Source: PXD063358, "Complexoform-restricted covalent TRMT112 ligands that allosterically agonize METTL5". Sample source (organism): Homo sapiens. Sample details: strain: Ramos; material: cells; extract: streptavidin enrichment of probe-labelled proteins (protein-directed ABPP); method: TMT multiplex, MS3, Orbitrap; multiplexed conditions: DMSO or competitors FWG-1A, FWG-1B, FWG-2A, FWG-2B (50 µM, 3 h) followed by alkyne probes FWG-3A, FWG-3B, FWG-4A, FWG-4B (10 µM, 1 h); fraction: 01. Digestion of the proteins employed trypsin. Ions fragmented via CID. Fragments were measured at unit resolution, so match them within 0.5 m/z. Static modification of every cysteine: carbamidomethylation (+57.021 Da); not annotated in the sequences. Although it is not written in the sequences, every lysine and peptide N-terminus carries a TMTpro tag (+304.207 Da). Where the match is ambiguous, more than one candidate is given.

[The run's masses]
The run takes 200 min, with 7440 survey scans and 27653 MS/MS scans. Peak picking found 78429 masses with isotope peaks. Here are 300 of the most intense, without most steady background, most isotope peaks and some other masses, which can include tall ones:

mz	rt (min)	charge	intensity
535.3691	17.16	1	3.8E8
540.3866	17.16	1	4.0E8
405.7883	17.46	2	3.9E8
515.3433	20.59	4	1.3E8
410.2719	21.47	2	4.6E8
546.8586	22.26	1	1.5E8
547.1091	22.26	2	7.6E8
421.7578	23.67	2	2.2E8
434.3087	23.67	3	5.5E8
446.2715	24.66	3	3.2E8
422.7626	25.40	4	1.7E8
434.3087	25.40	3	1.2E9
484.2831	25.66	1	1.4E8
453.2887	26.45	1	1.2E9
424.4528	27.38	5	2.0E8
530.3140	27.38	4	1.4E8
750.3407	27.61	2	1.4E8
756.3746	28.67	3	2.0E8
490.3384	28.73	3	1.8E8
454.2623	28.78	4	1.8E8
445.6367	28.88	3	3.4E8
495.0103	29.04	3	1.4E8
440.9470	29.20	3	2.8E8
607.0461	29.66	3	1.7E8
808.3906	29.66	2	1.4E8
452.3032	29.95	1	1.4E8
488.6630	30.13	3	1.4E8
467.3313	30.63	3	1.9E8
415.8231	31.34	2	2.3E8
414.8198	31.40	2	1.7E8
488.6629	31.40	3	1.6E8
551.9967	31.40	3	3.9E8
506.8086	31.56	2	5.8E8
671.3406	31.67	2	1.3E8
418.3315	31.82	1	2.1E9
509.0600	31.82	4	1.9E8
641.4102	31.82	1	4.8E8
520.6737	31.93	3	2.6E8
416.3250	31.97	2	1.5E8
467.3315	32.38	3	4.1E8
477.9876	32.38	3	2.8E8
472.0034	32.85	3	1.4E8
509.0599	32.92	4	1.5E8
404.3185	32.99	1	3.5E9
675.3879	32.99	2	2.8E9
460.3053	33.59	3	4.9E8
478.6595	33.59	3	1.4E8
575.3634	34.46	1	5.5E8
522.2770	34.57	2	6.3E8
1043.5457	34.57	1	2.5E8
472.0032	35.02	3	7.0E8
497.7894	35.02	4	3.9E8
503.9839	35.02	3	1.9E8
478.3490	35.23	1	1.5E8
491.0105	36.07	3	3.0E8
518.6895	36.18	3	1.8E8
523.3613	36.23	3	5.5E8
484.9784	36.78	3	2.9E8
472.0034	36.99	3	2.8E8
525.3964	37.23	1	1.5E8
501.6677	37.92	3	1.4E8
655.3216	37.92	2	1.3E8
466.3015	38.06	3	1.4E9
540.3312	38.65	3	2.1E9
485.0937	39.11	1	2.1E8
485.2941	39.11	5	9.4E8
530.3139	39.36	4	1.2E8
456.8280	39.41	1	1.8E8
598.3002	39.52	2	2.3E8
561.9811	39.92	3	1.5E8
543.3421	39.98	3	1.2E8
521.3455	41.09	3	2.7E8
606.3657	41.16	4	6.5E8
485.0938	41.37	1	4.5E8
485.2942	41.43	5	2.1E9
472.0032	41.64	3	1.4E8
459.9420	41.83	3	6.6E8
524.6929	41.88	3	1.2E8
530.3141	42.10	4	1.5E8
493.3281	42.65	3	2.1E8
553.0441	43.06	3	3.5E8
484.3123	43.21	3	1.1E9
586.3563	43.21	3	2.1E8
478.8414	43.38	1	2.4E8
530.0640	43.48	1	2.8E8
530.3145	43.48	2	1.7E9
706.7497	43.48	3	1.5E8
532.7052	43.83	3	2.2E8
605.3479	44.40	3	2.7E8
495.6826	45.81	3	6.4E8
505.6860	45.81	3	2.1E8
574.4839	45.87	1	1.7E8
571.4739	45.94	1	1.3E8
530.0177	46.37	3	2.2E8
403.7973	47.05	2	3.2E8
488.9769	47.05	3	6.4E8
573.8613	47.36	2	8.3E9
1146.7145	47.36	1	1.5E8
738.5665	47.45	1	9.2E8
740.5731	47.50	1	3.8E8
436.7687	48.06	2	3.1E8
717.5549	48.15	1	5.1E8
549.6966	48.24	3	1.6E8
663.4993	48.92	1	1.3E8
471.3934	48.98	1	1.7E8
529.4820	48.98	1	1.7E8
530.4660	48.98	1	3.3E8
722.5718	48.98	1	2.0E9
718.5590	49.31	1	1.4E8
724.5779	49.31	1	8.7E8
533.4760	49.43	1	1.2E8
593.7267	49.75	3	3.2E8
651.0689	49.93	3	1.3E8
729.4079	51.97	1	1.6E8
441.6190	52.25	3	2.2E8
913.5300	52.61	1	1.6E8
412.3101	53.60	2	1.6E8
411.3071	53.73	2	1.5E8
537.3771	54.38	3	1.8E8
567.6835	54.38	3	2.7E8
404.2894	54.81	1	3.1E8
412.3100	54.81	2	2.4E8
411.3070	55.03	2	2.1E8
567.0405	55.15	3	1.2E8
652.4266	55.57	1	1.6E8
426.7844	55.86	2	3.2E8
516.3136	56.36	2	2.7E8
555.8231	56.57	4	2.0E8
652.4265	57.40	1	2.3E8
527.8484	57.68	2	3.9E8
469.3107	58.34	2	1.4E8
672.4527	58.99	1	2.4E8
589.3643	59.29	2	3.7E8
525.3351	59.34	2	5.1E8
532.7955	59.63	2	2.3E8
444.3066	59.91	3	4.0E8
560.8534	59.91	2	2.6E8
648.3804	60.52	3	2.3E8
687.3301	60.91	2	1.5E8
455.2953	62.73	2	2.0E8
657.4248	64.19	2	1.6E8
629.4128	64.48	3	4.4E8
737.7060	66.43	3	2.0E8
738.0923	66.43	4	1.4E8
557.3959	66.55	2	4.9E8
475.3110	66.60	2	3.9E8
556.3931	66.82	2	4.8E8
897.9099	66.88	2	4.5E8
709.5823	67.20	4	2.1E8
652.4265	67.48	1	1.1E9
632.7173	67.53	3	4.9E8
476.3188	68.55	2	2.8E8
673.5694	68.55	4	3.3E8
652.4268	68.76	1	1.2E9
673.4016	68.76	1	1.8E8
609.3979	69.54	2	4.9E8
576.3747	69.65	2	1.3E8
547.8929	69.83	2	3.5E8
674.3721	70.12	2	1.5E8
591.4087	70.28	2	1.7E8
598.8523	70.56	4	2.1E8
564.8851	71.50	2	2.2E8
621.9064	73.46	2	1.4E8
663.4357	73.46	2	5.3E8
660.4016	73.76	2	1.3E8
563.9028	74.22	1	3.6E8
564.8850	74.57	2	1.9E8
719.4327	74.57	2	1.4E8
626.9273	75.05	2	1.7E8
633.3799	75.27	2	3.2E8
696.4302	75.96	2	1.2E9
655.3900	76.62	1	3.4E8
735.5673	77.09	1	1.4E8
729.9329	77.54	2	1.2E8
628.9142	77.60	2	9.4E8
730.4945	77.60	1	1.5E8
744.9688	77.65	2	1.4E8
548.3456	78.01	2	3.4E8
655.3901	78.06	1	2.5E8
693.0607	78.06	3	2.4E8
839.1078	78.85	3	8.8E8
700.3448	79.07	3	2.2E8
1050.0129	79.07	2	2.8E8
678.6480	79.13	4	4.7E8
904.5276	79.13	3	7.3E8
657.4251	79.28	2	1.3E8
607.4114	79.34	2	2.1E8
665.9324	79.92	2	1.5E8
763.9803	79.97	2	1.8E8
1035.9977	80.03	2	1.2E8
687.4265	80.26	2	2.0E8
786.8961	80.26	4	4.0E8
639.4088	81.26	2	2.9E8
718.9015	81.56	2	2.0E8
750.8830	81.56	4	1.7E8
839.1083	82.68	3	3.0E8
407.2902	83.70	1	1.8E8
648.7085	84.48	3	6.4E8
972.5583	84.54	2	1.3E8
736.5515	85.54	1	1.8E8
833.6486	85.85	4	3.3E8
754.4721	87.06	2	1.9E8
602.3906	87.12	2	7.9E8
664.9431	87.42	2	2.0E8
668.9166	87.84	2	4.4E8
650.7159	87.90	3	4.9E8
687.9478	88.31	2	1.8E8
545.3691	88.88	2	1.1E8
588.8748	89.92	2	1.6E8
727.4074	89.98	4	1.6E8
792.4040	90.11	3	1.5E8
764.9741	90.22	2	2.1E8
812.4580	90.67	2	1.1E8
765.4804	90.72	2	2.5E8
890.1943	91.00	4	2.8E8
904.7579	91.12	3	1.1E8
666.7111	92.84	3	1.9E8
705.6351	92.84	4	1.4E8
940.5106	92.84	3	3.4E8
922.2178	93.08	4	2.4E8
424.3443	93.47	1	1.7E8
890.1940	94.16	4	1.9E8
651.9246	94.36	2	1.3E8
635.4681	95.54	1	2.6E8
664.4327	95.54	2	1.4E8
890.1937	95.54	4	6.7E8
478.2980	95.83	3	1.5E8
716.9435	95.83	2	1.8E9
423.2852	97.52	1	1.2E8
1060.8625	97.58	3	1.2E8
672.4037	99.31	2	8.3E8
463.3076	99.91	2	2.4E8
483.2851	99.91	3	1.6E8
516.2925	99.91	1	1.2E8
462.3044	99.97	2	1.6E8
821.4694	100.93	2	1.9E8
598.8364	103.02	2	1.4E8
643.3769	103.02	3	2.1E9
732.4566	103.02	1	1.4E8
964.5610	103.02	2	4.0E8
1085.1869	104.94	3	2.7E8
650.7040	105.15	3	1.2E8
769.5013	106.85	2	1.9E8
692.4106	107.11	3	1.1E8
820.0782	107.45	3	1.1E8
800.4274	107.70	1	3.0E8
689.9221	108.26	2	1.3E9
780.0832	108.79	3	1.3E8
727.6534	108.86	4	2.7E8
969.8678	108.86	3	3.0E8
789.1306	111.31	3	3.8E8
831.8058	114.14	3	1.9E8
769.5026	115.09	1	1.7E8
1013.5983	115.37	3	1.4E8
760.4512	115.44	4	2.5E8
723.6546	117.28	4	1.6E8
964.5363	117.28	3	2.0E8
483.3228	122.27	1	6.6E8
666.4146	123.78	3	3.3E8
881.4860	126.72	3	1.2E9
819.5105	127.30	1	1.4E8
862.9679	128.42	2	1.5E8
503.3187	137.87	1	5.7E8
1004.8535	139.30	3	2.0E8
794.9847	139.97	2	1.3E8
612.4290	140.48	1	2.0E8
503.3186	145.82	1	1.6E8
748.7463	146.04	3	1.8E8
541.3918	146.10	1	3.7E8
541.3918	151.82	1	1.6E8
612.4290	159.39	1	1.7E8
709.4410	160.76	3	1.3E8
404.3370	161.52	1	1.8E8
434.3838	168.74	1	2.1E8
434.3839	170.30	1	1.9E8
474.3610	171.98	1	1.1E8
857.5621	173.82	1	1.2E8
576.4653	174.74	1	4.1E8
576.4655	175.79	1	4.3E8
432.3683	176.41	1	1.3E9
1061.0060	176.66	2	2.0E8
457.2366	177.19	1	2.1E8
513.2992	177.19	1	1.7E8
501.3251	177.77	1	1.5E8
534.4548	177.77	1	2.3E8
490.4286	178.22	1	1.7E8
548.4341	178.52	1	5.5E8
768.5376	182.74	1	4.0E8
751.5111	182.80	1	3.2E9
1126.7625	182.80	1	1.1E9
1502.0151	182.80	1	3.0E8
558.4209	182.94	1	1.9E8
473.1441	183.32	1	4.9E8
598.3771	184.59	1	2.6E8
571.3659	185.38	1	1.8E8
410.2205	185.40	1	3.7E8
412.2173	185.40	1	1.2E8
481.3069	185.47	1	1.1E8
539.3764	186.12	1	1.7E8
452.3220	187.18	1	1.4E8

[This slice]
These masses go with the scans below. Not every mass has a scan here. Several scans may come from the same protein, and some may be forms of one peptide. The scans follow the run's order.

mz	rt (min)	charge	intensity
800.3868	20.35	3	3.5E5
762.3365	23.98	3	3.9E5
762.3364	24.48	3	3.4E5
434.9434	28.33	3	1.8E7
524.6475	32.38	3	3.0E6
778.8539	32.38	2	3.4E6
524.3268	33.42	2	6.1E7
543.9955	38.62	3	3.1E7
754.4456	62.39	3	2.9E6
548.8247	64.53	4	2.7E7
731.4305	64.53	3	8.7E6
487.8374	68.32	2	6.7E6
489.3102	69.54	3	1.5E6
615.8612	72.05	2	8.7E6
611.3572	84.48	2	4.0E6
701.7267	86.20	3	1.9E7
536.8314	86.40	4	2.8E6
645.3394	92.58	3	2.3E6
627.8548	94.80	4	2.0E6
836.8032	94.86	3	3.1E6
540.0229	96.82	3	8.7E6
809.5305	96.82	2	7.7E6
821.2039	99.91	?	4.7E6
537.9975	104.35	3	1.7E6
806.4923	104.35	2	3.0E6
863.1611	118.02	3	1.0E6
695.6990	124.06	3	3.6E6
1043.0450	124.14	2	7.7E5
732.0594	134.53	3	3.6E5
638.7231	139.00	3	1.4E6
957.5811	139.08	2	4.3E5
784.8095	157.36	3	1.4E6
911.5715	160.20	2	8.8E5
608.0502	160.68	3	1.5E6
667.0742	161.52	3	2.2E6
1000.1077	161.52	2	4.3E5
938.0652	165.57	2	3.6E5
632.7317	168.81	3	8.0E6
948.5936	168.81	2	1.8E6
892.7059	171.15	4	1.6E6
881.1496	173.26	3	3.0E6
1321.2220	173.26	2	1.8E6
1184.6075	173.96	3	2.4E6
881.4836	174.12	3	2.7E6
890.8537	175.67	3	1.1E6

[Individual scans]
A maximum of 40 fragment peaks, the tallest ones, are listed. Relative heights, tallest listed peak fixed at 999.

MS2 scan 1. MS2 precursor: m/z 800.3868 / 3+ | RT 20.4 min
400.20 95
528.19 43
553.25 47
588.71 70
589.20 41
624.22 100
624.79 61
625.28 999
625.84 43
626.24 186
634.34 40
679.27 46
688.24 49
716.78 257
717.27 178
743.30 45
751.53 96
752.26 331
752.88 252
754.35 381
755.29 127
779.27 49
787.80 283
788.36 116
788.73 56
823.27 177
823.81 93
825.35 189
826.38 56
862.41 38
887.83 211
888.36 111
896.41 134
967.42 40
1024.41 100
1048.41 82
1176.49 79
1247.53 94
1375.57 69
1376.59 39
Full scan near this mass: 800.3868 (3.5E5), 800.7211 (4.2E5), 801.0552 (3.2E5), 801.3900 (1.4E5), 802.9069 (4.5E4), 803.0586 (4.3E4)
Annotation: {"400.20": "y4", "528.19": "y6", "553.25": "b10 2+", "588.71": "b11 2+", "624.22": "b12 2+", "625.28": "y7", "634.34": "b3", "679.27": "b13-H2O 2+", "688.24": "b13 2+", "716.78": "b14 2+", "743.30": "b15-H2O 2+", "752.26": "b15 2+", "754.35": "y8", "755.29": "y8 iso1", "787.80": "b16 2+", "823.27": "b17 2+", "825.35": "y9", "862.41": "b7", "887.83": "b18 2+", "896.41": "y10", "967.42": "y11", "1024.41": "y12", "1048.41": "b9", "1176.49": "b11", "1247.53": "b12", "1375.57": "b13", "1376.59": "b13 iso1"}
Best match: AEEGGGGGEGAAQGAAAEPGAGPAR, 99%
Protein: TBC1 domain family member 2B (TBC1D2B, Q9UPU7)

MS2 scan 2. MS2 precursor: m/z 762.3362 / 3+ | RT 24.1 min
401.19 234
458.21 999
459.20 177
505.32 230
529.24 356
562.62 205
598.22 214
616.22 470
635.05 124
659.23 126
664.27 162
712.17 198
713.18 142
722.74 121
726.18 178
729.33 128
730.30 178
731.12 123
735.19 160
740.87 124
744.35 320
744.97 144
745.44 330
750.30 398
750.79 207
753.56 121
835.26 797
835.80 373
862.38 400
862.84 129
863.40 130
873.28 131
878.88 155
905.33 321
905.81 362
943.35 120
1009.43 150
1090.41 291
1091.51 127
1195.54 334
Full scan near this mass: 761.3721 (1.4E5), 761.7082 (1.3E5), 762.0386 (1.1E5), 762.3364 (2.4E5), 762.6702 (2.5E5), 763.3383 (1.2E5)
Annotation: {"401.19": "y3", "458.21": "y4", "459.20": "y4 iso1", "505.32": "b2", "529.24": "y5", "598.22": "y6-H2O or b8 2+", "616.22": "y6", "712.17": "y13 2+", "745.44": "y7", "835.26": "b12 2+", "862.38": "b5", "873.28": "y8", "878.88": "b13 2+", "905.33": "b14-H2O 2+", "943.35": "b15 2+", "1009.43": "b6", "1090.41": "y10", "1091.51": "y10 iso1", "1195.54": "b8"}
Best match: EAEEVM[Oxidation]DAGCQESAGPER, 99%
Protein: Ribonucleases P/MRP protein subunit POP1 (POP1, Q99575)

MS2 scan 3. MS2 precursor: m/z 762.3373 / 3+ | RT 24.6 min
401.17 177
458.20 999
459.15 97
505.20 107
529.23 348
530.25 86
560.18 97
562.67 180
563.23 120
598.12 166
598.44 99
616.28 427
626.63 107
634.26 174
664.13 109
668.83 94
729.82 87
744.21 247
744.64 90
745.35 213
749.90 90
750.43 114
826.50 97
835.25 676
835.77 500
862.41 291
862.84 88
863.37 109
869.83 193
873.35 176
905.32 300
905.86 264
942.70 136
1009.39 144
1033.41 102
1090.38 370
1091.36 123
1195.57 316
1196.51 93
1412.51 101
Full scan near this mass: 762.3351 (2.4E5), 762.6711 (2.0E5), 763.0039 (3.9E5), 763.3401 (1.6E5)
Same precursor as scan 2. Recurring here: that scan's b8, b12 2+, y3, y4, y5, y6, y8 and y10.
Annotation: {"401.17": "y3", "458.20": "y4", "459.15": "y4 iso1", "505.20": "b2", "529.23": "y5", "530.25": "y5 iso1", "616.28": "y6", "626.63": "b9 2+", "634.26": "b3", "826.50": "y15 2+ or b12-H2O 2+", "835.25": "b12 2+", "862.41": "b5", "869.83": "b13-H2O 2+", "873.35": "y8", "905.32": "b14-H2O 2+", "1009.39": "b6", "1033.41": "y9", "1090.38": "y10", "1091.36": "y10 iso1", "1195.57": "b8", "1196.51": "b8 iso1", "1412.51": "b10"}
Best match: EAEEVM[Oxidation]DAGCQESAGPER, 99%
Protein: Ribonucleases P/MRP protein subunit POP1 (POP1, Q99575)

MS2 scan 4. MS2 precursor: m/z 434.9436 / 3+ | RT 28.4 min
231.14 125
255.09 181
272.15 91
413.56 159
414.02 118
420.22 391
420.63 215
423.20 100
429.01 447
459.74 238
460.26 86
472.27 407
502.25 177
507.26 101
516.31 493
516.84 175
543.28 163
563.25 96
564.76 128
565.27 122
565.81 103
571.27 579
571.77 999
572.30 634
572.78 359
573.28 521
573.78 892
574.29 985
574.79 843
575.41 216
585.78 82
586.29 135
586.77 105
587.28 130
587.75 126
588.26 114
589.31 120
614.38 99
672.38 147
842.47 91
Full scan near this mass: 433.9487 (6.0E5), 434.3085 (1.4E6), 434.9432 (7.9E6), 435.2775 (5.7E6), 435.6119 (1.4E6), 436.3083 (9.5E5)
Annotation: {"255.09": "y2-NH3", "272.15": "y2", "429.01": "parent-H2O 3+", "459.74": "b6 2+", "516.31": "b7 2+", "543.28": "b2-NH3", "564.76": "b8 2+", "571.27": "y5", "614.38": "b3-NH3", "672.38": "y6"}
Best match: VRATSVLPR, 98%
Protein: Spermatogenesis-associated protein 7 (SPATA7, Q9P0W8)

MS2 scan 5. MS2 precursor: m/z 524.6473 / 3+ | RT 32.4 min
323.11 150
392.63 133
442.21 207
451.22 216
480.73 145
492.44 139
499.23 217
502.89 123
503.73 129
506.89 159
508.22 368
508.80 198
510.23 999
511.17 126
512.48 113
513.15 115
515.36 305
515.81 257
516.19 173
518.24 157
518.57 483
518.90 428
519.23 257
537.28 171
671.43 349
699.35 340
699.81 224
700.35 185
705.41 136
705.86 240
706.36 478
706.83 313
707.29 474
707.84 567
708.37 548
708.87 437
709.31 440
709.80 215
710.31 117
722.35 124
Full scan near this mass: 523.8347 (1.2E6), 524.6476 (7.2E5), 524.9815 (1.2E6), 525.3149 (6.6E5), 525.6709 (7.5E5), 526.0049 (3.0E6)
Annotation: {"480.73": "b6 2+", "492.44": "y9 2+", "499.23": "y4", "518.57": "parent-H2O 3+", "537.28": "b7 2+", "699.35": "y6 or b10 2+"}
Best match: RQGNLSLPLNR, 90%
Protein: NAD kinase 2, mitochondrial (NADK2, Q4G0N4)

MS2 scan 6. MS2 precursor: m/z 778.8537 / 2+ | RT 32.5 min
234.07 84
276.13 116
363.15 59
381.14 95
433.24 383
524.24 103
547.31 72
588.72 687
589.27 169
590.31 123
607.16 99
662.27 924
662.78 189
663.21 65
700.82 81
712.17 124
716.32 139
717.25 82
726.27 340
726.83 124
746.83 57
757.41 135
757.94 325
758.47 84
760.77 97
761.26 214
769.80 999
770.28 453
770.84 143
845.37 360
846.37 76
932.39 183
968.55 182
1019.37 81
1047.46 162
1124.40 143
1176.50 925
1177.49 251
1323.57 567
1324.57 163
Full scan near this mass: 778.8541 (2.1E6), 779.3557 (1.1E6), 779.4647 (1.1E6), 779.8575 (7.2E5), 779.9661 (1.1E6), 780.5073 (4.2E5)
Annotation: {"234.07": "y2", "363.15": "y3-H2O", "381.14": "y3", "433.24": "b1", "607.16": "y5-H2O", "712.17": "y6", "716.32": "b4", "717.25": "b4 iso1", "769.80": "parent-H2O 2+", "845.37": "b5", "846.37": "b5 iso1", "932.39": "b6", "1047.46": "b7", "1124.40": "y10", "1176.50": "b8", "1177.49": "b8 iso1", "1323.57": "b9", "1324.57": "b9 iso1"}
Best match: QGPEESDEFQS, 99%
Protein: Interleukin-1 receptor-associated kinase 1 (IRAK1, P51617)

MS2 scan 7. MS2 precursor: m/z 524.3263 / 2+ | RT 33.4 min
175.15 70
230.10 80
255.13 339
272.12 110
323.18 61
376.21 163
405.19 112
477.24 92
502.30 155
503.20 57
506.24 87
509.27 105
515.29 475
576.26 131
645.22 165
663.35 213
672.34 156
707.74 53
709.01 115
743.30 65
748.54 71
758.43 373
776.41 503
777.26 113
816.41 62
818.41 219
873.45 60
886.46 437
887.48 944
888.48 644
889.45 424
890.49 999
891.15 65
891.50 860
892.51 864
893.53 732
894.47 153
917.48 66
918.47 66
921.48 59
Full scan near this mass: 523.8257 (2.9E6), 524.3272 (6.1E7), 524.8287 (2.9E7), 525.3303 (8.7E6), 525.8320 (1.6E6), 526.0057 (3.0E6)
Annotation: {"175.15": "y1", "255.13": "y2-NH3", "272.12": "y2", "376.21": "b1", "477.24": "b2", "515.29": "parent-H2O 2+", "663.35": "b4", "672.34": "y6", "748.54": "a5", "758.43": "b5-H2O", "776.41": "b5", "777.26": "b5 iso1", "873.45": "b6"}
Best match: ATSVLPR, 95%
Protein: Spermatogenesis-associated protein 7 (SPATA7, Q9P0W8)

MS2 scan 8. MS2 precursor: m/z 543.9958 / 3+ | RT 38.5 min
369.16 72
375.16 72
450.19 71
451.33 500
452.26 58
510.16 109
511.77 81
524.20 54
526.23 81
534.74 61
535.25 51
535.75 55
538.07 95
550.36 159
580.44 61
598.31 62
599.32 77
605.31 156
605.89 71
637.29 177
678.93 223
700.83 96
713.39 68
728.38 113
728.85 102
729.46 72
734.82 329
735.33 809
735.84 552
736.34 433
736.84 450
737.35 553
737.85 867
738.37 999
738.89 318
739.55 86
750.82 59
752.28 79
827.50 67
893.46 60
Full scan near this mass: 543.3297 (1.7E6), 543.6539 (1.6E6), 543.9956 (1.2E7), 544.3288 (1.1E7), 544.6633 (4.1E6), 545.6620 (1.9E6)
Annotation: {"538.07": "parent-H2O 3+", "605.31": "b5 2+", "678.93": "b6 2+", "728.38": "b7 2+", "737.35": "b1", "893.46": "y7"}
Best match: KACQIFVR, 50%; or something unlisted, 50%
Protein: Heterogeneous nuclear ribonucleoprotein M (HNRNPM, P52272), if the peptide is right

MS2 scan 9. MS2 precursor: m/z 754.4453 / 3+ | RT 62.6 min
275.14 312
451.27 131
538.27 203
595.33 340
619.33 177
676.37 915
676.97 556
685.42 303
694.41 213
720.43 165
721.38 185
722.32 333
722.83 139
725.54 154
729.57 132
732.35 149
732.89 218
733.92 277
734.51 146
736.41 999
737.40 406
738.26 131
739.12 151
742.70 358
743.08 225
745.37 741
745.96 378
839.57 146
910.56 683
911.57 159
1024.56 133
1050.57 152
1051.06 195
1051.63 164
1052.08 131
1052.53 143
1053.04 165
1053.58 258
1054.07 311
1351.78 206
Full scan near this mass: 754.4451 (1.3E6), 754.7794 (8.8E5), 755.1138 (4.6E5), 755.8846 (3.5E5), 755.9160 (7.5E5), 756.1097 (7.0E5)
Annotation: {"451.27": "y1", "538.27": "y2", "619.33": "b5 2+", "676.37": "b6 2+", "685.42": "y3", "910.56": "y5", "911.57": "y5 iso1", "1024.56": "y6", "1351.78": "b6"}
Best match: IKNCLNPQFSK, 98%
Protein: Copine-3 (CPNE3, O75131)

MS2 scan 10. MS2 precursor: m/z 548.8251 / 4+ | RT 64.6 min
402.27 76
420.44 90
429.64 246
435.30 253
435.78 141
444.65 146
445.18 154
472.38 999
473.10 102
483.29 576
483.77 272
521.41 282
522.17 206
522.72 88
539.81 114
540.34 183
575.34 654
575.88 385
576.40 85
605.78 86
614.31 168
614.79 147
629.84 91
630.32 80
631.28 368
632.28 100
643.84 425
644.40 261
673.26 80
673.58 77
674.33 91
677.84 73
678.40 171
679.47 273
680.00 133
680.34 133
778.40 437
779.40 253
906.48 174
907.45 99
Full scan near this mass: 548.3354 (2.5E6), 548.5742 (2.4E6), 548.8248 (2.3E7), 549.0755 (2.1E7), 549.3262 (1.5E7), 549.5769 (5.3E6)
Annotation: {"402.27": "y3", "472.38": "b7 3+", "483.29": "b3 2+", "522.72": "y8 2+", "539.81": "b4 2+", "575.34": "b5 2+", "614.79": "y10 2+", "631.28": "y5", "632.28": "y5 iso1", "643.84": "b6 2+", "673.58": "b12 3+", "778.40": "y6", "779.40": "y6 iso1", "906.48": "y7", "907.45": "y7 iso1"}
Best match: IKDLAHQFTQVQR, 99%
Protein: ADP-ribosyl cyclase/cyclic ADP-ribose hydrolase 1 (CD38, P28907)

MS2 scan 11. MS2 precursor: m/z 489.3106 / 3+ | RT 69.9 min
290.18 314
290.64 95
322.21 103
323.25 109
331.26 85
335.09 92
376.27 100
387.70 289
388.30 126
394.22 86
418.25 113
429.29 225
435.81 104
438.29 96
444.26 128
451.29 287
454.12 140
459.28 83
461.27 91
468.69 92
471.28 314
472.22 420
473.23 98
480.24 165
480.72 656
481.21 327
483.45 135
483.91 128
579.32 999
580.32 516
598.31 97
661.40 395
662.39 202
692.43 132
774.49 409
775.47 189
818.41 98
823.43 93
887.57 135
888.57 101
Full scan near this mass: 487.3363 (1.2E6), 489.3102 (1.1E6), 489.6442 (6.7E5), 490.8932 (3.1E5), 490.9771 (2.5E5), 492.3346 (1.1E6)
Annotation: {"290.18": "y2 2+", "387.70": "b4 2+", "444.26": "b5 2+", "451.29": "y1", "483.45": "parent-H2O 3+", "579.32": "y2", "661.40": "b3", "662.39": "b3 iso1", "692.43": "y3", "774.49": "b4", "775.47": "b4 iso1", "887.57": "b5"}
Best match: ELNLLQK, 55%; or something unlisted, 45%

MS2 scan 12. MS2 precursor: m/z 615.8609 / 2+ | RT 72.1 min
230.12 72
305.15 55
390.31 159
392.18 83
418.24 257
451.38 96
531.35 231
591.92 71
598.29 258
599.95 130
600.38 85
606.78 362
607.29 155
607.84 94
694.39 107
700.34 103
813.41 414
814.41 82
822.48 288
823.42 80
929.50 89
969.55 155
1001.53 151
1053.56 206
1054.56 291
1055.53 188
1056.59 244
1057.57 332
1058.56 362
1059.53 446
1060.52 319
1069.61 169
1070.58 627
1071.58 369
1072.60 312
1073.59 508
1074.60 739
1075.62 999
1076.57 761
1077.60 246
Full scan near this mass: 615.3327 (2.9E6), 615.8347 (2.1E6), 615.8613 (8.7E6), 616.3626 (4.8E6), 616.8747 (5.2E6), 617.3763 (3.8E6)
Annotation: {"390.31": "a1", "392.18": "y3-NH3", "418.24": "b1", "531.35": "b2", "606.78": "parent-H2O 2+", "694.39": "b3", "700.34": "y5", "813.41": "y6", "814.41": "y6 iso1", "822.48": "b4", "823.42": "b4 iso1", "969.55": "b5", "1056.59": "b6"}
Best match: ILYQFSR, 99%
Protein: WD repeat and FYVE domain-containing protein 3 (WDFY3, Q8IZQ1) (or a close relative)

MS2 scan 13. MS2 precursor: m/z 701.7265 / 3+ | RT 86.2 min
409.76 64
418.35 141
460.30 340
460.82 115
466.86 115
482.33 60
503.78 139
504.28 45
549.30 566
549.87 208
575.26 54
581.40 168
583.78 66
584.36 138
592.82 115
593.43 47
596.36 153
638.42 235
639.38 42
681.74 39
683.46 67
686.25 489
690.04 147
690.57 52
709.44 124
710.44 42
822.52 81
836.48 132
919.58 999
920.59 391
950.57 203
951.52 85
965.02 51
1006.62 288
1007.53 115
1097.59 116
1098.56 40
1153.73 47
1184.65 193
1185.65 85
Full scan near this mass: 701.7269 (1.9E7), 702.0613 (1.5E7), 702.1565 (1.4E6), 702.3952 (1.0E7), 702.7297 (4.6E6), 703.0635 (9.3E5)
Annotation: {"418.35": "b1", "460.30": "y8 2+", "482.33": "y4", "503.78": "y9 2+", "549.30": "b7 2+", "581.40": "b2", "583.78": "b8-H2O 2+", "592.82": "b8 2+", "596.36": "y5", "638.42": "b3", "639.38": "b3 iso1", "709.44": "y6", "710.44": "y6 iso1", "822.52": "y7", "836.48": "b5", "919.58": "y8", "920.59": "y8 iso1", "950.57": "b6", "951.52": "b6 iso1", "965.02": "b15 2+", "1006.62": "y9", "1007.53": "y9 iso1", "1097.59": "b7", "1098.56": "b7 iso1", "1153.73": "y10", "1184.65": "b8", "1185.65": "b8 iso1"}
Best match: LYGPTNFSPIINHVAR, 99%
Protein: Copine-3 (CPNE3, O75131)

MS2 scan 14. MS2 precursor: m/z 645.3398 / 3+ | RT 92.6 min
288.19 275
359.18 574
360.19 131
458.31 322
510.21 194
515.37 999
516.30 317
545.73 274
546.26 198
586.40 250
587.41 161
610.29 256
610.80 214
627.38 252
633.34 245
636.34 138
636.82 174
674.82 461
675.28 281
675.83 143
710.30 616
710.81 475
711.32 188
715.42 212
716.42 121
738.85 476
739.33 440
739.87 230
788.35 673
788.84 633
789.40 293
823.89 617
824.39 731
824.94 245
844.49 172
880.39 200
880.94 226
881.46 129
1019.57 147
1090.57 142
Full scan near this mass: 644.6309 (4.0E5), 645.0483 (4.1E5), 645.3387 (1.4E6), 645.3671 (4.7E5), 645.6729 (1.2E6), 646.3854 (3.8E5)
Annotation: {"288.19": "y2", "359.18": "y3", "360.19": "y3 iso1", "458.31": "y4", "515.37": "y5", "516.30": "y5 iso1", "545.73": "b7 2+", "586.40": "y6", "610.29": "b8 2+", "674.82": "b9 2+", "710.30": "b10 2+", "715.42": "y7", "716.42": "y7 iso1", "738.85": "b11 2+", "788.35": "b12 2+", "824.39": "b13 2+", "844.49": "y8", "880.94": "b14 2+", "1019.57": "b6", "1090.57": "b7"}
Best match: DLVEEEAEEAGVALR, 99%
Protein: Interleukin-1 receptor-associated kinase 1 (IRAK1, P51617)

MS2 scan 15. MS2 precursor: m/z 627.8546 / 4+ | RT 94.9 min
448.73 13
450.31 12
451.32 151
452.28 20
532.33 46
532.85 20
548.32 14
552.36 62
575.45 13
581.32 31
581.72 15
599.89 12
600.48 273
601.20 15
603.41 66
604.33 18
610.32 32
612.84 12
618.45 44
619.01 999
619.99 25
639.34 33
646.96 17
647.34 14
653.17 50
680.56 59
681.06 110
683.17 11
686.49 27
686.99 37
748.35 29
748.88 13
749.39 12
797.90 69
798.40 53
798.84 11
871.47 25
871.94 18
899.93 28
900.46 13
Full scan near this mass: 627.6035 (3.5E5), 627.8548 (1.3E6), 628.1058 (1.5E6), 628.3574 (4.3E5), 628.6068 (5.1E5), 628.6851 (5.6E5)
Annotation: {"451.32": "y1", "452.28": "y1 iso1", "552.36": "y2", "639.34": "y3", "748.35": "b7 2+", "797.90": "b8 2+", "871.47": "b9 2+", "899.93": "b10 2+"}
Best match: KTYTFDMVFGASTK, 90%
Protein: Kinesin-like protein KIF11 (KIF11, P52732)

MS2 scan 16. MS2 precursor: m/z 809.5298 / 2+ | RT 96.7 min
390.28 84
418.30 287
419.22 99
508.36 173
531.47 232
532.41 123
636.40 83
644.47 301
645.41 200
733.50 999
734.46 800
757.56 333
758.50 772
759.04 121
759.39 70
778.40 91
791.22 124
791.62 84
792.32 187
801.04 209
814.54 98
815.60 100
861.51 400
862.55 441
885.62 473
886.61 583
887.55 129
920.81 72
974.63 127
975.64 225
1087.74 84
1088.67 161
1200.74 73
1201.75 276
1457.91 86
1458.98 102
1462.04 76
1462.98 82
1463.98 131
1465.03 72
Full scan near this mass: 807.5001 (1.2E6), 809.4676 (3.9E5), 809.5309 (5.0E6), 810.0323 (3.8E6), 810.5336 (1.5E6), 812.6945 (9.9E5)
Annotation: {"390.28": "a1", "418.30": "b1", "419.22": "b1 iso1", "508.36": "y2", "531.47": "b2", "644.47": "b3", "733.50": "y4", "757.56": "b4", "861.51": "y5", "885.62": "b5", "974.63": "y6", "1087.74": "y7", "1200.74": "y8"}
Best match: ILLIQQPGK, 90%; or ILLIQPQGK, 5%
Protein: Ribonucleases P/MRP protein subunit POP1 (POP1, Q99575)

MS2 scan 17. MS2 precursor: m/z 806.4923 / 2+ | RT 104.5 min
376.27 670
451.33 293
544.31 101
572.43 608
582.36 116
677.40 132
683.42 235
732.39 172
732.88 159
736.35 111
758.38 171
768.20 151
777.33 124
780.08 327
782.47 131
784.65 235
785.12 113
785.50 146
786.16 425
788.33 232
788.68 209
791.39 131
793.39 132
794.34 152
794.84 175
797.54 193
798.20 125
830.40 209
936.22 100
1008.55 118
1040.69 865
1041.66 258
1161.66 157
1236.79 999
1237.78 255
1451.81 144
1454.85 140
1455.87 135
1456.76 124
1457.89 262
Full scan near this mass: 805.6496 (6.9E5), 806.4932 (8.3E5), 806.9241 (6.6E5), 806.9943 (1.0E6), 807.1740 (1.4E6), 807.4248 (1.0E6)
Annotation: {"376.27": "b1", "451.33": "y1", "544.31": "a3", "572.43": "b3", "582.36": "y2", "683.42": "y3", "782.47": "b5", "797.54": "parent-H2O 2+", "830.40": "y4", "1040.69": "y6", "1041.66": "y6 iso1", "1161.66": "b8", "1236.79": "y8", "1237.78": "y8 iso1"}
Best match: APVPLFTMK, 99%
Protein: Kinesin-like protein KIF18B (KIF18B, Q86Y91)

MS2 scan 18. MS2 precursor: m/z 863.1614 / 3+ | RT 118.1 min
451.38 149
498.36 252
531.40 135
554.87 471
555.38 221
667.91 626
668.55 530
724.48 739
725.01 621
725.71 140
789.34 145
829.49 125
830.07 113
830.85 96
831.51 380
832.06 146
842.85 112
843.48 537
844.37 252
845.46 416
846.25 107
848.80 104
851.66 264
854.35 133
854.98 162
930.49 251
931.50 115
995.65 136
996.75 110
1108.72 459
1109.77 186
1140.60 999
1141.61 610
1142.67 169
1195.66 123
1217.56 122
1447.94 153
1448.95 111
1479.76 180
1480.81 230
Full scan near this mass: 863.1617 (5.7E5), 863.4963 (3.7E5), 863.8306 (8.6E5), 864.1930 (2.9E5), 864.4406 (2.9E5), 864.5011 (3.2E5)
Annotation: {"498.36": "b7 2+", "554.87": "b8 2+", "667.91": "b10 2+", "724.48": "b11 2+", "829.49": "b13 2+", "843.48": "y7", "844.37": "y7 iso1", "930.49": "y8", "931.50": "y8 iso1", "995.65": "b7", "996.75": "b7 iso1", "1108.72": "b8", "1109.77": "b8 iso1", "1140.60": "y10", "1141.61": "y10 iso1", "1447.94": "b11", "1448.95": "b11 iso1", "1479.76": "y13"}
Best match: RPAGPLVLPELPLSPLCPSNR, 90%
Protein: Kinesin-like protein KIF18B (KIF18B, Q86Y91)

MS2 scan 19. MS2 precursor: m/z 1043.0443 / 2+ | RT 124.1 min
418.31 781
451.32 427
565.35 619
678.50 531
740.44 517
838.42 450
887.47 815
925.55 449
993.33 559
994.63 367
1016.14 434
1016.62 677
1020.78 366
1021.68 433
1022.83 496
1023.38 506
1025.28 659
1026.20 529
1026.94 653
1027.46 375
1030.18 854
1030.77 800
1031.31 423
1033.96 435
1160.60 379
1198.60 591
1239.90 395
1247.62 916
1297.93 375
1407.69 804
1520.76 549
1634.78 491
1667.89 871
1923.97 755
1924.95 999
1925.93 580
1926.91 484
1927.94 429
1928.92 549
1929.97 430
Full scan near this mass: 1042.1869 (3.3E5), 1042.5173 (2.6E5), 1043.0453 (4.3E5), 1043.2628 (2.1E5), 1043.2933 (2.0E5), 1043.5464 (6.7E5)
Annotation: {"418.31": "b1", "451.32": "y1", "565.35": "b2", "678.50": "b3", "740.44": "y3", "838.42": "b4", "887.47": "y4", "925.55": "b5", "1033.96": "parent-H2O 2+", "1160.60": "y6", "1198.60": "b7", "1247.62": "y7", "1407.69": "y8", "1520.76": "y9", "1634.78": "b10", "1667.89": "y10"}
Best match: LFLCSICFCEK, 99%
Protein: E3 ubiquitin-protein ligase RNF14 (RNF14, Q9UBS8)

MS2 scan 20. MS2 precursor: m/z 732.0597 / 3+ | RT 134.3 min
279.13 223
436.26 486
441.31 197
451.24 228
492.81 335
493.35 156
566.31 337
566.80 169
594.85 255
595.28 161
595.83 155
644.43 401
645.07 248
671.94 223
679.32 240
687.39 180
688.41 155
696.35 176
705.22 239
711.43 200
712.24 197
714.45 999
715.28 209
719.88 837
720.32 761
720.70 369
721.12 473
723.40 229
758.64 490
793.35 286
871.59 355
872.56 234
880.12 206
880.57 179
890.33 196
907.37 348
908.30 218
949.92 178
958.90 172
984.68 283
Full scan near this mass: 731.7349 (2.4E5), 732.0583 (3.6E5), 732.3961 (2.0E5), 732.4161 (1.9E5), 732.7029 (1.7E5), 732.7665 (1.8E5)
Annotation: {"436.26": "y3", "566.31": "b8 2+", "594.85": "b9 2+", "644.43": "b10 2+", "679.32": "y5", "687.39": "b4", "758.64": "b12 2+", "793.35": "y6", "871.59": "b6", "872.56": "b6 iso1", "880.12": "b14 2+", "890.33": "y7-NH3", "907.37": "y7", "908.30": "y7 iso1", "984.68": "b7"}
Best match: GVLIALLM[Oxidation]GVNNNETCR, 99%
Protein: BAG family molecular chaperone regulator 5 (BAG5, Q9UL15)

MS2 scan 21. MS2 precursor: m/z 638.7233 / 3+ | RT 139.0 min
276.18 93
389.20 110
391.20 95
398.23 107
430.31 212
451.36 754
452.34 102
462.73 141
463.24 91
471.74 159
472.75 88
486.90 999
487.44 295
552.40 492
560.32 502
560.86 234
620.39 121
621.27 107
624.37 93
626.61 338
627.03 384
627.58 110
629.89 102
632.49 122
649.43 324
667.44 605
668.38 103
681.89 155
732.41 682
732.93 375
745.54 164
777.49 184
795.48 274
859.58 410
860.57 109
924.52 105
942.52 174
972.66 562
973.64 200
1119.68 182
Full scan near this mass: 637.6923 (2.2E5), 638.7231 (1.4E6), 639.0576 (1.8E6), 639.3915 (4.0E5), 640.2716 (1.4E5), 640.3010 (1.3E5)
Annotation: {"398.23": "y4 2+", "430.31": "b5 2+", "451.36": "y1", "452.34": "y1 iso1", "471.74": "y5 2+", "486.90": "b6 2+", "552.40": "y2", "560.32": "b7 2+", "624.37": "b8 2+", "632.49": "b3", "649.43": "y3-H2O", "667.44": "y3", "668.38": "y3 iso1", "681.89": "b9 2+", "732.41": "b10 2+", "745.54": "b4", "777.49": "y4-H2O", "795.48": "y4", "859.58": "b5", "860.57": "b5 iso1", "924.52": "y5-H2O", "942.52": "y5", "972.66": "b6", "973.64": "b6 iso1", "1119.68": "b7"}
Best match: TLLLNIFQDTK, 99%
Protein: ERO1-like protein beta (ERO1B, Q86YB8)

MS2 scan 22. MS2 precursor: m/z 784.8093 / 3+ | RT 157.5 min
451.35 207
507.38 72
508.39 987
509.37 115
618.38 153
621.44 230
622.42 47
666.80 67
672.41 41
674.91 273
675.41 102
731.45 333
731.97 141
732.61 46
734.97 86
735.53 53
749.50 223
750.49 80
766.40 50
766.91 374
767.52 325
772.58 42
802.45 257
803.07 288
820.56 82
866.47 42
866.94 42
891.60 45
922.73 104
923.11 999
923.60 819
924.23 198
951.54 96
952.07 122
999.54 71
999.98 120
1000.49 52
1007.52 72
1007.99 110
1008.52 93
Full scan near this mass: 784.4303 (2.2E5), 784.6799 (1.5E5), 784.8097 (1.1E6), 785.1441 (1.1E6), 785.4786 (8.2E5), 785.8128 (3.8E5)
Annotation: {"451.35": "y1", "508.39": "y2", "509.37": "y2 iso1", "618.38": "b9 2+", "621.44": "y3", "622.42": "y3 iso1", "674.91": "b10 2+", "731.45": "b11 2+", "749.50": "y4", "750.49": "y4 iso1", "766.91": "b12 2+", "772.58": "b5", "802.45": "b13 2+ or y5-H2O", "820.56": "y5", "866.47": "b14 2+", "891.60": "y6", "923.11": "b15 2+", "951.54": "b16 2+"}
Best match: GLALLNGEYLLAAQLGK, 90%
Protein: WD repeat-containing protein 18 (WDR18, Q9BV38)

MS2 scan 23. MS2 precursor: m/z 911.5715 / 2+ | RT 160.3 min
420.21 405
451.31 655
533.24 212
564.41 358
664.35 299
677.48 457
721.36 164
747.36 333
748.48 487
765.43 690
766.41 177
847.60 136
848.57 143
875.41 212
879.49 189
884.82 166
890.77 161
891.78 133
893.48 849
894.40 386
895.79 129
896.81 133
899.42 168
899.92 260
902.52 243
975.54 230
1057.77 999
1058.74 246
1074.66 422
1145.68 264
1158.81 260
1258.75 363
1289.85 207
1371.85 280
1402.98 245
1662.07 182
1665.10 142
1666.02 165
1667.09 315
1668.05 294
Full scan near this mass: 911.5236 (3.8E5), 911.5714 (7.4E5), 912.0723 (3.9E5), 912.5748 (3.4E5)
Annotation: {"420.21": "b1", "451.31": "y1", "533.24": "b2", "564.41": "y2", "664.35": "b3", "677.48": "y3", "747.36": "b4-H2O", "748.48": "y4", "765.43": "b4", "766.41": "b4 iso1", "847.60": "y5", "902.52": "parent-H2O 2+", "975.54": "b6", "1057.77": "y7", "1058.74": "y7 iso1", "1074.66": "b7", "1145.68": "b8", "1158.81": "y8", "1258.75": "b9", "1289.85": "y9", "1371.85": "b10", "1402.98": "y10"}
Best match: DIMTPLVALLK, 99%
Protein: HEAT repeat-containing protein 3 (HEATR3, Q7Z4Q2)

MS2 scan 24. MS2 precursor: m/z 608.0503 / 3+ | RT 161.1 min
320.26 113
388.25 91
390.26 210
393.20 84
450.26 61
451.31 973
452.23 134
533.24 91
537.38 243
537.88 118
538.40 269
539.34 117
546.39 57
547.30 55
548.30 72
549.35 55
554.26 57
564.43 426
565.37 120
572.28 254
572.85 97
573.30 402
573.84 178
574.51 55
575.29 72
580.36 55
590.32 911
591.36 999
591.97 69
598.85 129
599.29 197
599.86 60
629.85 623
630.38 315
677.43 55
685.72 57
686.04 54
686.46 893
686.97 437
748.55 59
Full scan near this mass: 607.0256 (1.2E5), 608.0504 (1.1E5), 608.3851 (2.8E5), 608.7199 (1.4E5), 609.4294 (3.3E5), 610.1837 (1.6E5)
Same neutral mass as scan 23, at another charge. The peaks in common include scan 23's b2, y1, y2 and y4.
Annotation: {"451.31": "y1", "452.23": "y1 iso1", "533.24": "b2", "537.88": "b7 2+", "546.39": "y2-H2O", "564.43": "y2", "565.37": "y2 iso1", "573.30": "b8 2+", "629.85": "b9 2+", "686.46": "b10 2+", "748.55": "y4"}
Best match: DIMTPLVALLK, 90%
Protein: HEAT repeat-containing protein 3 (HEATR3, Q7Z4Q2)

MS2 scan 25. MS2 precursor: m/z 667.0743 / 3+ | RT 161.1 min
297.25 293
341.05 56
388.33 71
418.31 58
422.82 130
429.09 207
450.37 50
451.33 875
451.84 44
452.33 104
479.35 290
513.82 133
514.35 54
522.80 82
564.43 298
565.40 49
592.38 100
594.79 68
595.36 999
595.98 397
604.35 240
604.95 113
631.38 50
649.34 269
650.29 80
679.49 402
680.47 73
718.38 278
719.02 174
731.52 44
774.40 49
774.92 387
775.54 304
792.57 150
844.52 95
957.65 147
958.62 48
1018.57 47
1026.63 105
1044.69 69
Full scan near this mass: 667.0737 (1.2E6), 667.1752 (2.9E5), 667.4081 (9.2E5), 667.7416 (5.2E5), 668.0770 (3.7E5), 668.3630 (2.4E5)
Annotation: {"418.31": "b1", "422.82": "b5 2+", "451.33": "y1", "479.35": "b6 2+", "522.80": "b7 2+", "564.43": "y2", "565.40": "y2 iso1", "595.36": "b8-H2O 2+", "604.35": "b8 2+", "679.49": "y3", "680.47": "y3 iso1", "718.38": "b10 2+", "731.52": "b4", "774.92": "b11 2+", "792.57": "y4", "844.52": "b5", "957.65": "b6", "958.62": "b6 iso1", "1026.63": "b7-H2O", "1044.69": "b7"}
Best match: LAQNILSYLDLK, 99%
Protein: BAG family molecular chaperone regulator 5 (BAG5, Q9UL15)

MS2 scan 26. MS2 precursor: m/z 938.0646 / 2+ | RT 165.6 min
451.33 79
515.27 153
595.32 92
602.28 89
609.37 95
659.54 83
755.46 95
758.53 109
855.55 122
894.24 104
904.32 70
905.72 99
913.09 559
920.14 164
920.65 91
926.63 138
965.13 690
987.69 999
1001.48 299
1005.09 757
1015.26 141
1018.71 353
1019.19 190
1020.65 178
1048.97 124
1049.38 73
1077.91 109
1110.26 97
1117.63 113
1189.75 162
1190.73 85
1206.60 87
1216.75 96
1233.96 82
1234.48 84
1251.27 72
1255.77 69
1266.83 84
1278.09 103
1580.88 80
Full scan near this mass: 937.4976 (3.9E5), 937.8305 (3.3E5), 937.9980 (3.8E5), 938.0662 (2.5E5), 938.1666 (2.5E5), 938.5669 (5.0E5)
Annotation: {"451.33": "y1", "609.37": "y3", "659.54": "b3", "758.53": "b4", "855.55": "y5", "905.72": "b5", "1020.65": "b6", "1117.63": "y7", "1216.75": "y8", "1266.83": "b8"}
Best match: LQIVFDFVASK, 90%
Protein: FAS-associated factor 1 (FAF1, Q9UNN5)

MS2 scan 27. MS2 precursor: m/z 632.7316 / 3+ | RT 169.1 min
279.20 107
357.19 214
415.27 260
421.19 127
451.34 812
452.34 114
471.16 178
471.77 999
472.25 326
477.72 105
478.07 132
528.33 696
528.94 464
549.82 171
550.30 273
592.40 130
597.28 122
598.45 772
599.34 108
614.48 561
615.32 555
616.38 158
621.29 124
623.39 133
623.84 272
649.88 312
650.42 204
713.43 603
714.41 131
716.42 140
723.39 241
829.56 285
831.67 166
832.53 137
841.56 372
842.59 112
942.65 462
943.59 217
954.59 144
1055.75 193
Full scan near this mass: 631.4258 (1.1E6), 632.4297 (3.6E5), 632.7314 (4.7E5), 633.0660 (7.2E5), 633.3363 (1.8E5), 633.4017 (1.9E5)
Annotation: {"357.19": "y3 2+", "415.27": "b6 2+", "421.19": "y4 2+", "451.34": "y1", "452.34": "y1 iso1", "471.77": "b7 2+", "478.07": "y5 2+", "528.33": "b8 2+", "592.40": "b9 2+", "598.45": "y2", "599.34": "y2 iso1", "649.88": "b10 2+", "713.43": "y3", "714.41": "y3 iso1", "716.42": "b5", "723.39": "b11 2+", "829.56": "b6", "841.56": "y4", "842.59": "y4 iso1", "942.65": "b7", "943.59": "b7 iso1", "954.59": "y5", "1055.75": "b8"}
Best match: VGLAALIIQDFK, 99%
Protein: Probable arginine--tRNA ligase, mitochondrial (RARS2, Q5T160)

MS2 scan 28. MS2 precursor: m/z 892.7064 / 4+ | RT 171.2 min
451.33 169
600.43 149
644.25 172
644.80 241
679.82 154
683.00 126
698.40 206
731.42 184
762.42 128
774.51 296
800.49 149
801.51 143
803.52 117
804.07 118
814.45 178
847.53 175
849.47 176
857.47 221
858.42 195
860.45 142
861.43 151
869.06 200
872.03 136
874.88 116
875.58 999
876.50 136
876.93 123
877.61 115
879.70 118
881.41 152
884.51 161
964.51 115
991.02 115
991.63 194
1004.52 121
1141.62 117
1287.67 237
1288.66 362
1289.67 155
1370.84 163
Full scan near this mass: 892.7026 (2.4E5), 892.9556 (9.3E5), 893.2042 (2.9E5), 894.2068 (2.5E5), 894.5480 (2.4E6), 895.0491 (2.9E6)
Annotation: {"679.82": "y12 2+", "872.03": "y16-H2O 2+", "991.02": "b18 2+", "1004.52": "y8", "1287.67": "y11"}
Best match: ALALGASTVM[Oxidation]MGSLLAATTEAPGEYFFSDGIR, 30%; or ALALGASTVMM[Oxidation]GSLLAATTEAPGEYFFSDGIR, 30%; or something unlisted, 40%
Protein: Inosine-5'-monophosphate dehydrogenase 2 (IMPDH2, P12268), if the peptide is right

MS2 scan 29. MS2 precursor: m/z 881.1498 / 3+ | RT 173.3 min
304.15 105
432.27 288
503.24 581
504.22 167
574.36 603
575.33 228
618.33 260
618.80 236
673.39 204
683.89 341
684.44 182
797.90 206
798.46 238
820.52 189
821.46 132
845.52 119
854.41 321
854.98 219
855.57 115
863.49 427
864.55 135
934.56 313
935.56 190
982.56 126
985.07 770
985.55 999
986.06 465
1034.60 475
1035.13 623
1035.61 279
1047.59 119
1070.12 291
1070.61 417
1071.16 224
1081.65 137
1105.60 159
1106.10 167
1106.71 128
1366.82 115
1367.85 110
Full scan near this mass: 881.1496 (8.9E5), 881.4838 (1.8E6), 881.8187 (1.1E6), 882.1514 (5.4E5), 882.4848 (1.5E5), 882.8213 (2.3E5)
Annotation: {"304.15": "y2", "432.27": "y3", "503.24": "y4", "504.22": "y4 iso1", "574.36": "y5", "575.33": "y5 iso1", "673.39": "y6", "683.89": "b10 2+", "797.90": "b12 2+", "820.52": "y7", "845.52": "b13-H2O 2+", "854.41": "b13 2+", "934.56": "y8", "935.56": "y8 iso1", "982.56": "b6", "985.07": "b15 2+", "1034.60": "b16 2+", "1047.59": "y9", "1070.12": "b17 2+", "1081.65": "b7", "1106.10": "b18 2+", "1366.82": "b10", "1367.85": "b10 iso1"}
Best match: QM[Oxidation]VFGVVTAIDLLNFVAAQER, 99%
Protein: Cystathionine beta-synthase (CBS, P35520)

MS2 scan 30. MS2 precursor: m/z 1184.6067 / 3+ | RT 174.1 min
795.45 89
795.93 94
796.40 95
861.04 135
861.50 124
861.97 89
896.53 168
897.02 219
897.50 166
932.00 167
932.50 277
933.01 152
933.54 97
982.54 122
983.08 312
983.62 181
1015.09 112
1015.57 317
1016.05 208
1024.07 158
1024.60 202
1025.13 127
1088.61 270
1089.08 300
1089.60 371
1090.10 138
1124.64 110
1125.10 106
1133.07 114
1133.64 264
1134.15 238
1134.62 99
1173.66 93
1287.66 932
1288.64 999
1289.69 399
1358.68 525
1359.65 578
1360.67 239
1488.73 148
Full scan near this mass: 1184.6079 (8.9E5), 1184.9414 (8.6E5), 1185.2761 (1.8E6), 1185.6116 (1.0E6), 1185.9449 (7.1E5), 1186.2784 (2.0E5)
Annotation: {"896.53": "b16 2+", "932.50": "b17 2+", "982.54": "b18 2+", "1024.07": "b19-H2O 2+", "1088.61": "b9 or b20-H2O 2+", "1133.07": "b21 2+", "1133.64": "y9", "1287.66": "y11", "1358.68": "y12"}
Best match: ALALGASTVMMGSLLAATTEAPGEYFFSDGIR, 60%; or something unlisted, 40%
Protein: Inosine-5'-monophosphate dehydrogenase 2 (IMPDH2, P12268), if the peptide is right

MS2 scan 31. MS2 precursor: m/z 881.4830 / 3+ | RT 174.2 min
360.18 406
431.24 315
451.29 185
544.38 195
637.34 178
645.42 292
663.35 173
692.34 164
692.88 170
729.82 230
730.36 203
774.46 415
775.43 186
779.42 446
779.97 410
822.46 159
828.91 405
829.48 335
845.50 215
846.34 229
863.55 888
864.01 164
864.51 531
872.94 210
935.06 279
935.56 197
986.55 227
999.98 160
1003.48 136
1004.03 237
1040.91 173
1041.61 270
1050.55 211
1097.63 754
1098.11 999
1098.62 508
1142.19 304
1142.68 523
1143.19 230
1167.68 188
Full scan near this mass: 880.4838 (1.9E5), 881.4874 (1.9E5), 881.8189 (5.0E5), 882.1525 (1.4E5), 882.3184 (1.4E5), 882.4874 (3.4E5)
Annotation: {"360.18": "y3", "431.24": "y4", "544.38": "y5", "645.42": "y6", "774.46": "y7", "775.43": "y7 iso1", "779.42": "b12 2+", "828.91": "b13 2+", "935.06": "b15 2+", "986.55": "y9", "999.98": "b16 2+", "1050.55": "b17 2+", "1097.63": "b18-H2O 2+", "1142.19": "b19 2+", "1167.68": "b8"}
Best match: LAVDTDTFSFGVVVLETLAGQR, 90%
Protein: Interleukin-1 receptor-associated kinase 1 (IRAK1, P51617)

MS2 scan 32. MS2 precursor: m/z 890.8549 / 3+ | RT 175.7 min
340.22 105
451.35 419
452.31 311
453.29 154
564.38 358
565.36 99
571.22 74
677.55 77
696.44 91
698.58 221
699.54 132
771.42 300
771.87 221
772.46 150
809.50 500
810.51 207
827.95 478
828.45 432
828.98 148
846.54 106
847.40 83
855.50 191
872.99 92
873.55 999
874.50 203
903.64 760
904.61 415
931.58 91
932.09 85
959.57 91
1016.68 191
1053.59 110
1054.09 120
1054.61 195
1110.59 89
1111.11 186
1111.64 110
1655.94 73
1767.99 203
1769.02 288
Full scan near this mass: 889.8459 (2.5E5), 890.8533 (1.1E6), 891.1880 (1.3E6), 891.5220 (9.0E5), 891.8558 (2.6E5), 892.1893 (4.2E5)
Annotation: {"451.35": "y1", "564.38": "y2", "565.36": "y2 iso1", "677.55": "y3", "696.44": "b3", "771.42": "b10 2+", "809.50": "b4 or y11 2+", "827.95": "b11 2+", "903.64": "y5", "904.61": "y5 iso1", "931.58": "y13 2+", "1016.68": "y6", "1053.59": "b6", "1054.09": "b15 2+", "1111.11": "b16 2+", "1767.99": "b12"}
Best match: FPFIPM[Oxidation]PLDYILPELLK, 99%
Protein: Branched-chain alpha-ketoacid dehydrogenase kinase (BCKDK, O14874)

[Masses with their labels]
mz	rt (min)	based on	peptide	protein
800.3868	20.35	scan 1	AEEGGGGGEGAAQGAAAEPGAGPAR	TBC1D2B
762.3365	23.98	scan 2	EAEEVM[Oxidation]DAGCQESAGPER	POP1
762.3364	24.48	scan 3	EAEEVM[Oxidation]DAGCQESAGPER	POP1
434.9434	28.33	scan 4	VRATSVLPR	SPATA7
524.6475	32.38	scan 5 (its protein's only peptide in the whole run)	RQGNLSLPLNR	NADK2 (rests on one peptide)
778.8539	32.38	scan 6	QGPEESDEFQS	IRAK1
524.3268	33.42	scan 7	ATSVLPR	SPATA7
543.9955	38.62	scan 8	KACQIFVR (uncertain)	HNRNPM, if the peptide is right
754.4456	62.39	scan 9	IKNCLNPQFSK	CPNE3
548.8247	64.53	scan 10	IKDLAHQFTQVQR	CD38
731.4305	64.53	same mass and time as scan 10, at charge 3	IKDLAHQFTQVQR	CD38
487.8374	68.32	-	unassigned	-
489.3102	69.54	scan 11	ELNLLQK (uncertain)	-
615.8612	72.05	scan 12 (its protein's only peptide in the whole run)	ILYQFSR	WDFY3 (or a close relative) (rests on one peptide)
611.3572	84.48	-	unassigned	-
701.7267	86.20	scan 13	LYGPTNFSPIINHVAR	CPNE3
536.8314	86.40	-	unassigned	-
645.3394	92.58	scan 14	DLVEEEAEEAGVALR	IRAK1
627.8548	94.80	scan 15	KTYTFDMVFGASTK	KIF11
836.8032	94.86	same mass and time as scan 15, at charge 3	KTYTFDMVFGASTK	KIF11
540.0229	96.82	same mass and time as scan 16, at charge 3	ILLIQQPGK	POP1
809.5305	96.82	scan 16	ILLIQQPGK	POP1
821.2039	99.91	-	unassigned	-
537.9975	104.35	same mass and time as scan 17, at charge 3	APVPLFTMK	KIF18B
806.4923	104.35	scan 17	APVPLFTMK	KIF18B
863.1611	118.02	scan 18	RPAGPLVLPELPLSPLCPSNR	KIF18B
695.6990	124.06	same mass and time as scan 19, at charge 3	LFLCSICFCEK	RNF14
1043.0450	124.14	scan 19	LFLCSICFCEK	RNF14
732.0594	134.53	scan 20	GVLIALLM[Oxidation]GVNNNETCR	BAG5
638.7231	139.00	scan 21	TLLLNIFQDTK	ERO1B
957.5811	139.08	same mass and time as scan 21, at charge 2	TLLLNIFQDTK	ERO1B
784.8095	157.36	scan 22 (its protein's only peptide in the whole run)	GLALLNGEYLLAAQLGK	WDR18 (rests on one peptide)
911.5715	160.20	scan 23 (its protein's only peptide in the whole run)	DIMTPLVALLK	HEATR3 (rests on one peptide)
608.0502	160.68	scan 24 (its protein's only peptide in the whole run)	DIMTPLVALLK	HEATR3 (rests on one peptide)
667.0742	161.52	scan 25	LAQNILSYLDLK	BAG5
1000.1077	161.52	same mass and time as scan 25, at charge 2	LAQNILSYLDLK	BAG5
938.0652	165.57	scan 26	LQIVFDFVASK	FAF1
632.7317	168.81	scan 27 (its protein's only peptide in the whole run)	VGLAALIIQDFK	RARS2 (rests on one peptide)
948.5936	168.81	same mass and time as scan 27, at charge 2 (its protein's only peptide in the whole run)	VGLAALIIQDFK	RARS2 (rests on one peptide)
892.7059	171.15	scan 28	ALALGASTVM[Oxidation]MGSLLAATTEAPGEYFFSDGIR (only a guess)	IMPDH2, if the peptide is right
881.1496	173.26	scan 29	QM[Oxidation]VFGVVTAIDLLNFVAAQER	CBS
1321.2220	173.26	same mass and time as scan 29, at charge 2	QM[Oxidation]VFGVVTAIDLLNFVAAQER	CBS
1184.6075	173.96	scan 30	ALALGASTVMMGSLLAATTEAPGEYFFSDGIR (uncertain)	IMPDH2, if the peptide is right
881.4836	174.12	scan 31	LAVDTDTFSFGVVVLETLAGQR	IRAK1
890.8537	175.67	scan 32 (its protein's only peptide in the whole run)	FPFIPM[Oxidation]PLDYILPELLK	BCKDK (rests on one peptide)

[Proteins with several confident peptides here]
- Scans 2, 3 and 16: 2 peptides of Ribonucleases P/MRP protein subunit POP1 (POP1, Q99575). These scans cover residues 597-605 and 768-785 of its 1024 residues.
- Scans 4 and 7: 2 peptides of Spermatogenesis-associated protein 7 (SPATA7, Q9P0W8). These scans cover residues 7-15 of its 599 residues.
- Scans 6, 14 and 31: 3 peptides of Interleukin-1 receptor-associated kinase 1 (IRAK1, P51617). These scans cover residues 401-422, 436-450 and 702-712 of its 712 residues.
- Scans 9 and 13: 2 peptides of Copine-3 (CPNE3, O75131). These scans cover residues 51-61 and 391-406 of its 537 residues.
- Scans 17 and 18: 2 peptides of Kinesin-like protein KIF18B (KIF18B, Q86Y91). These scans cover residues 760-768 and 809-829 of its 852 residues.
- Scans 20 and 25: 2 peptides of BAG family molecular chaperone regulator 5 (BAG5, Q9UL15). These scans cover residues 198-214 and 430-441 of its 447 residues.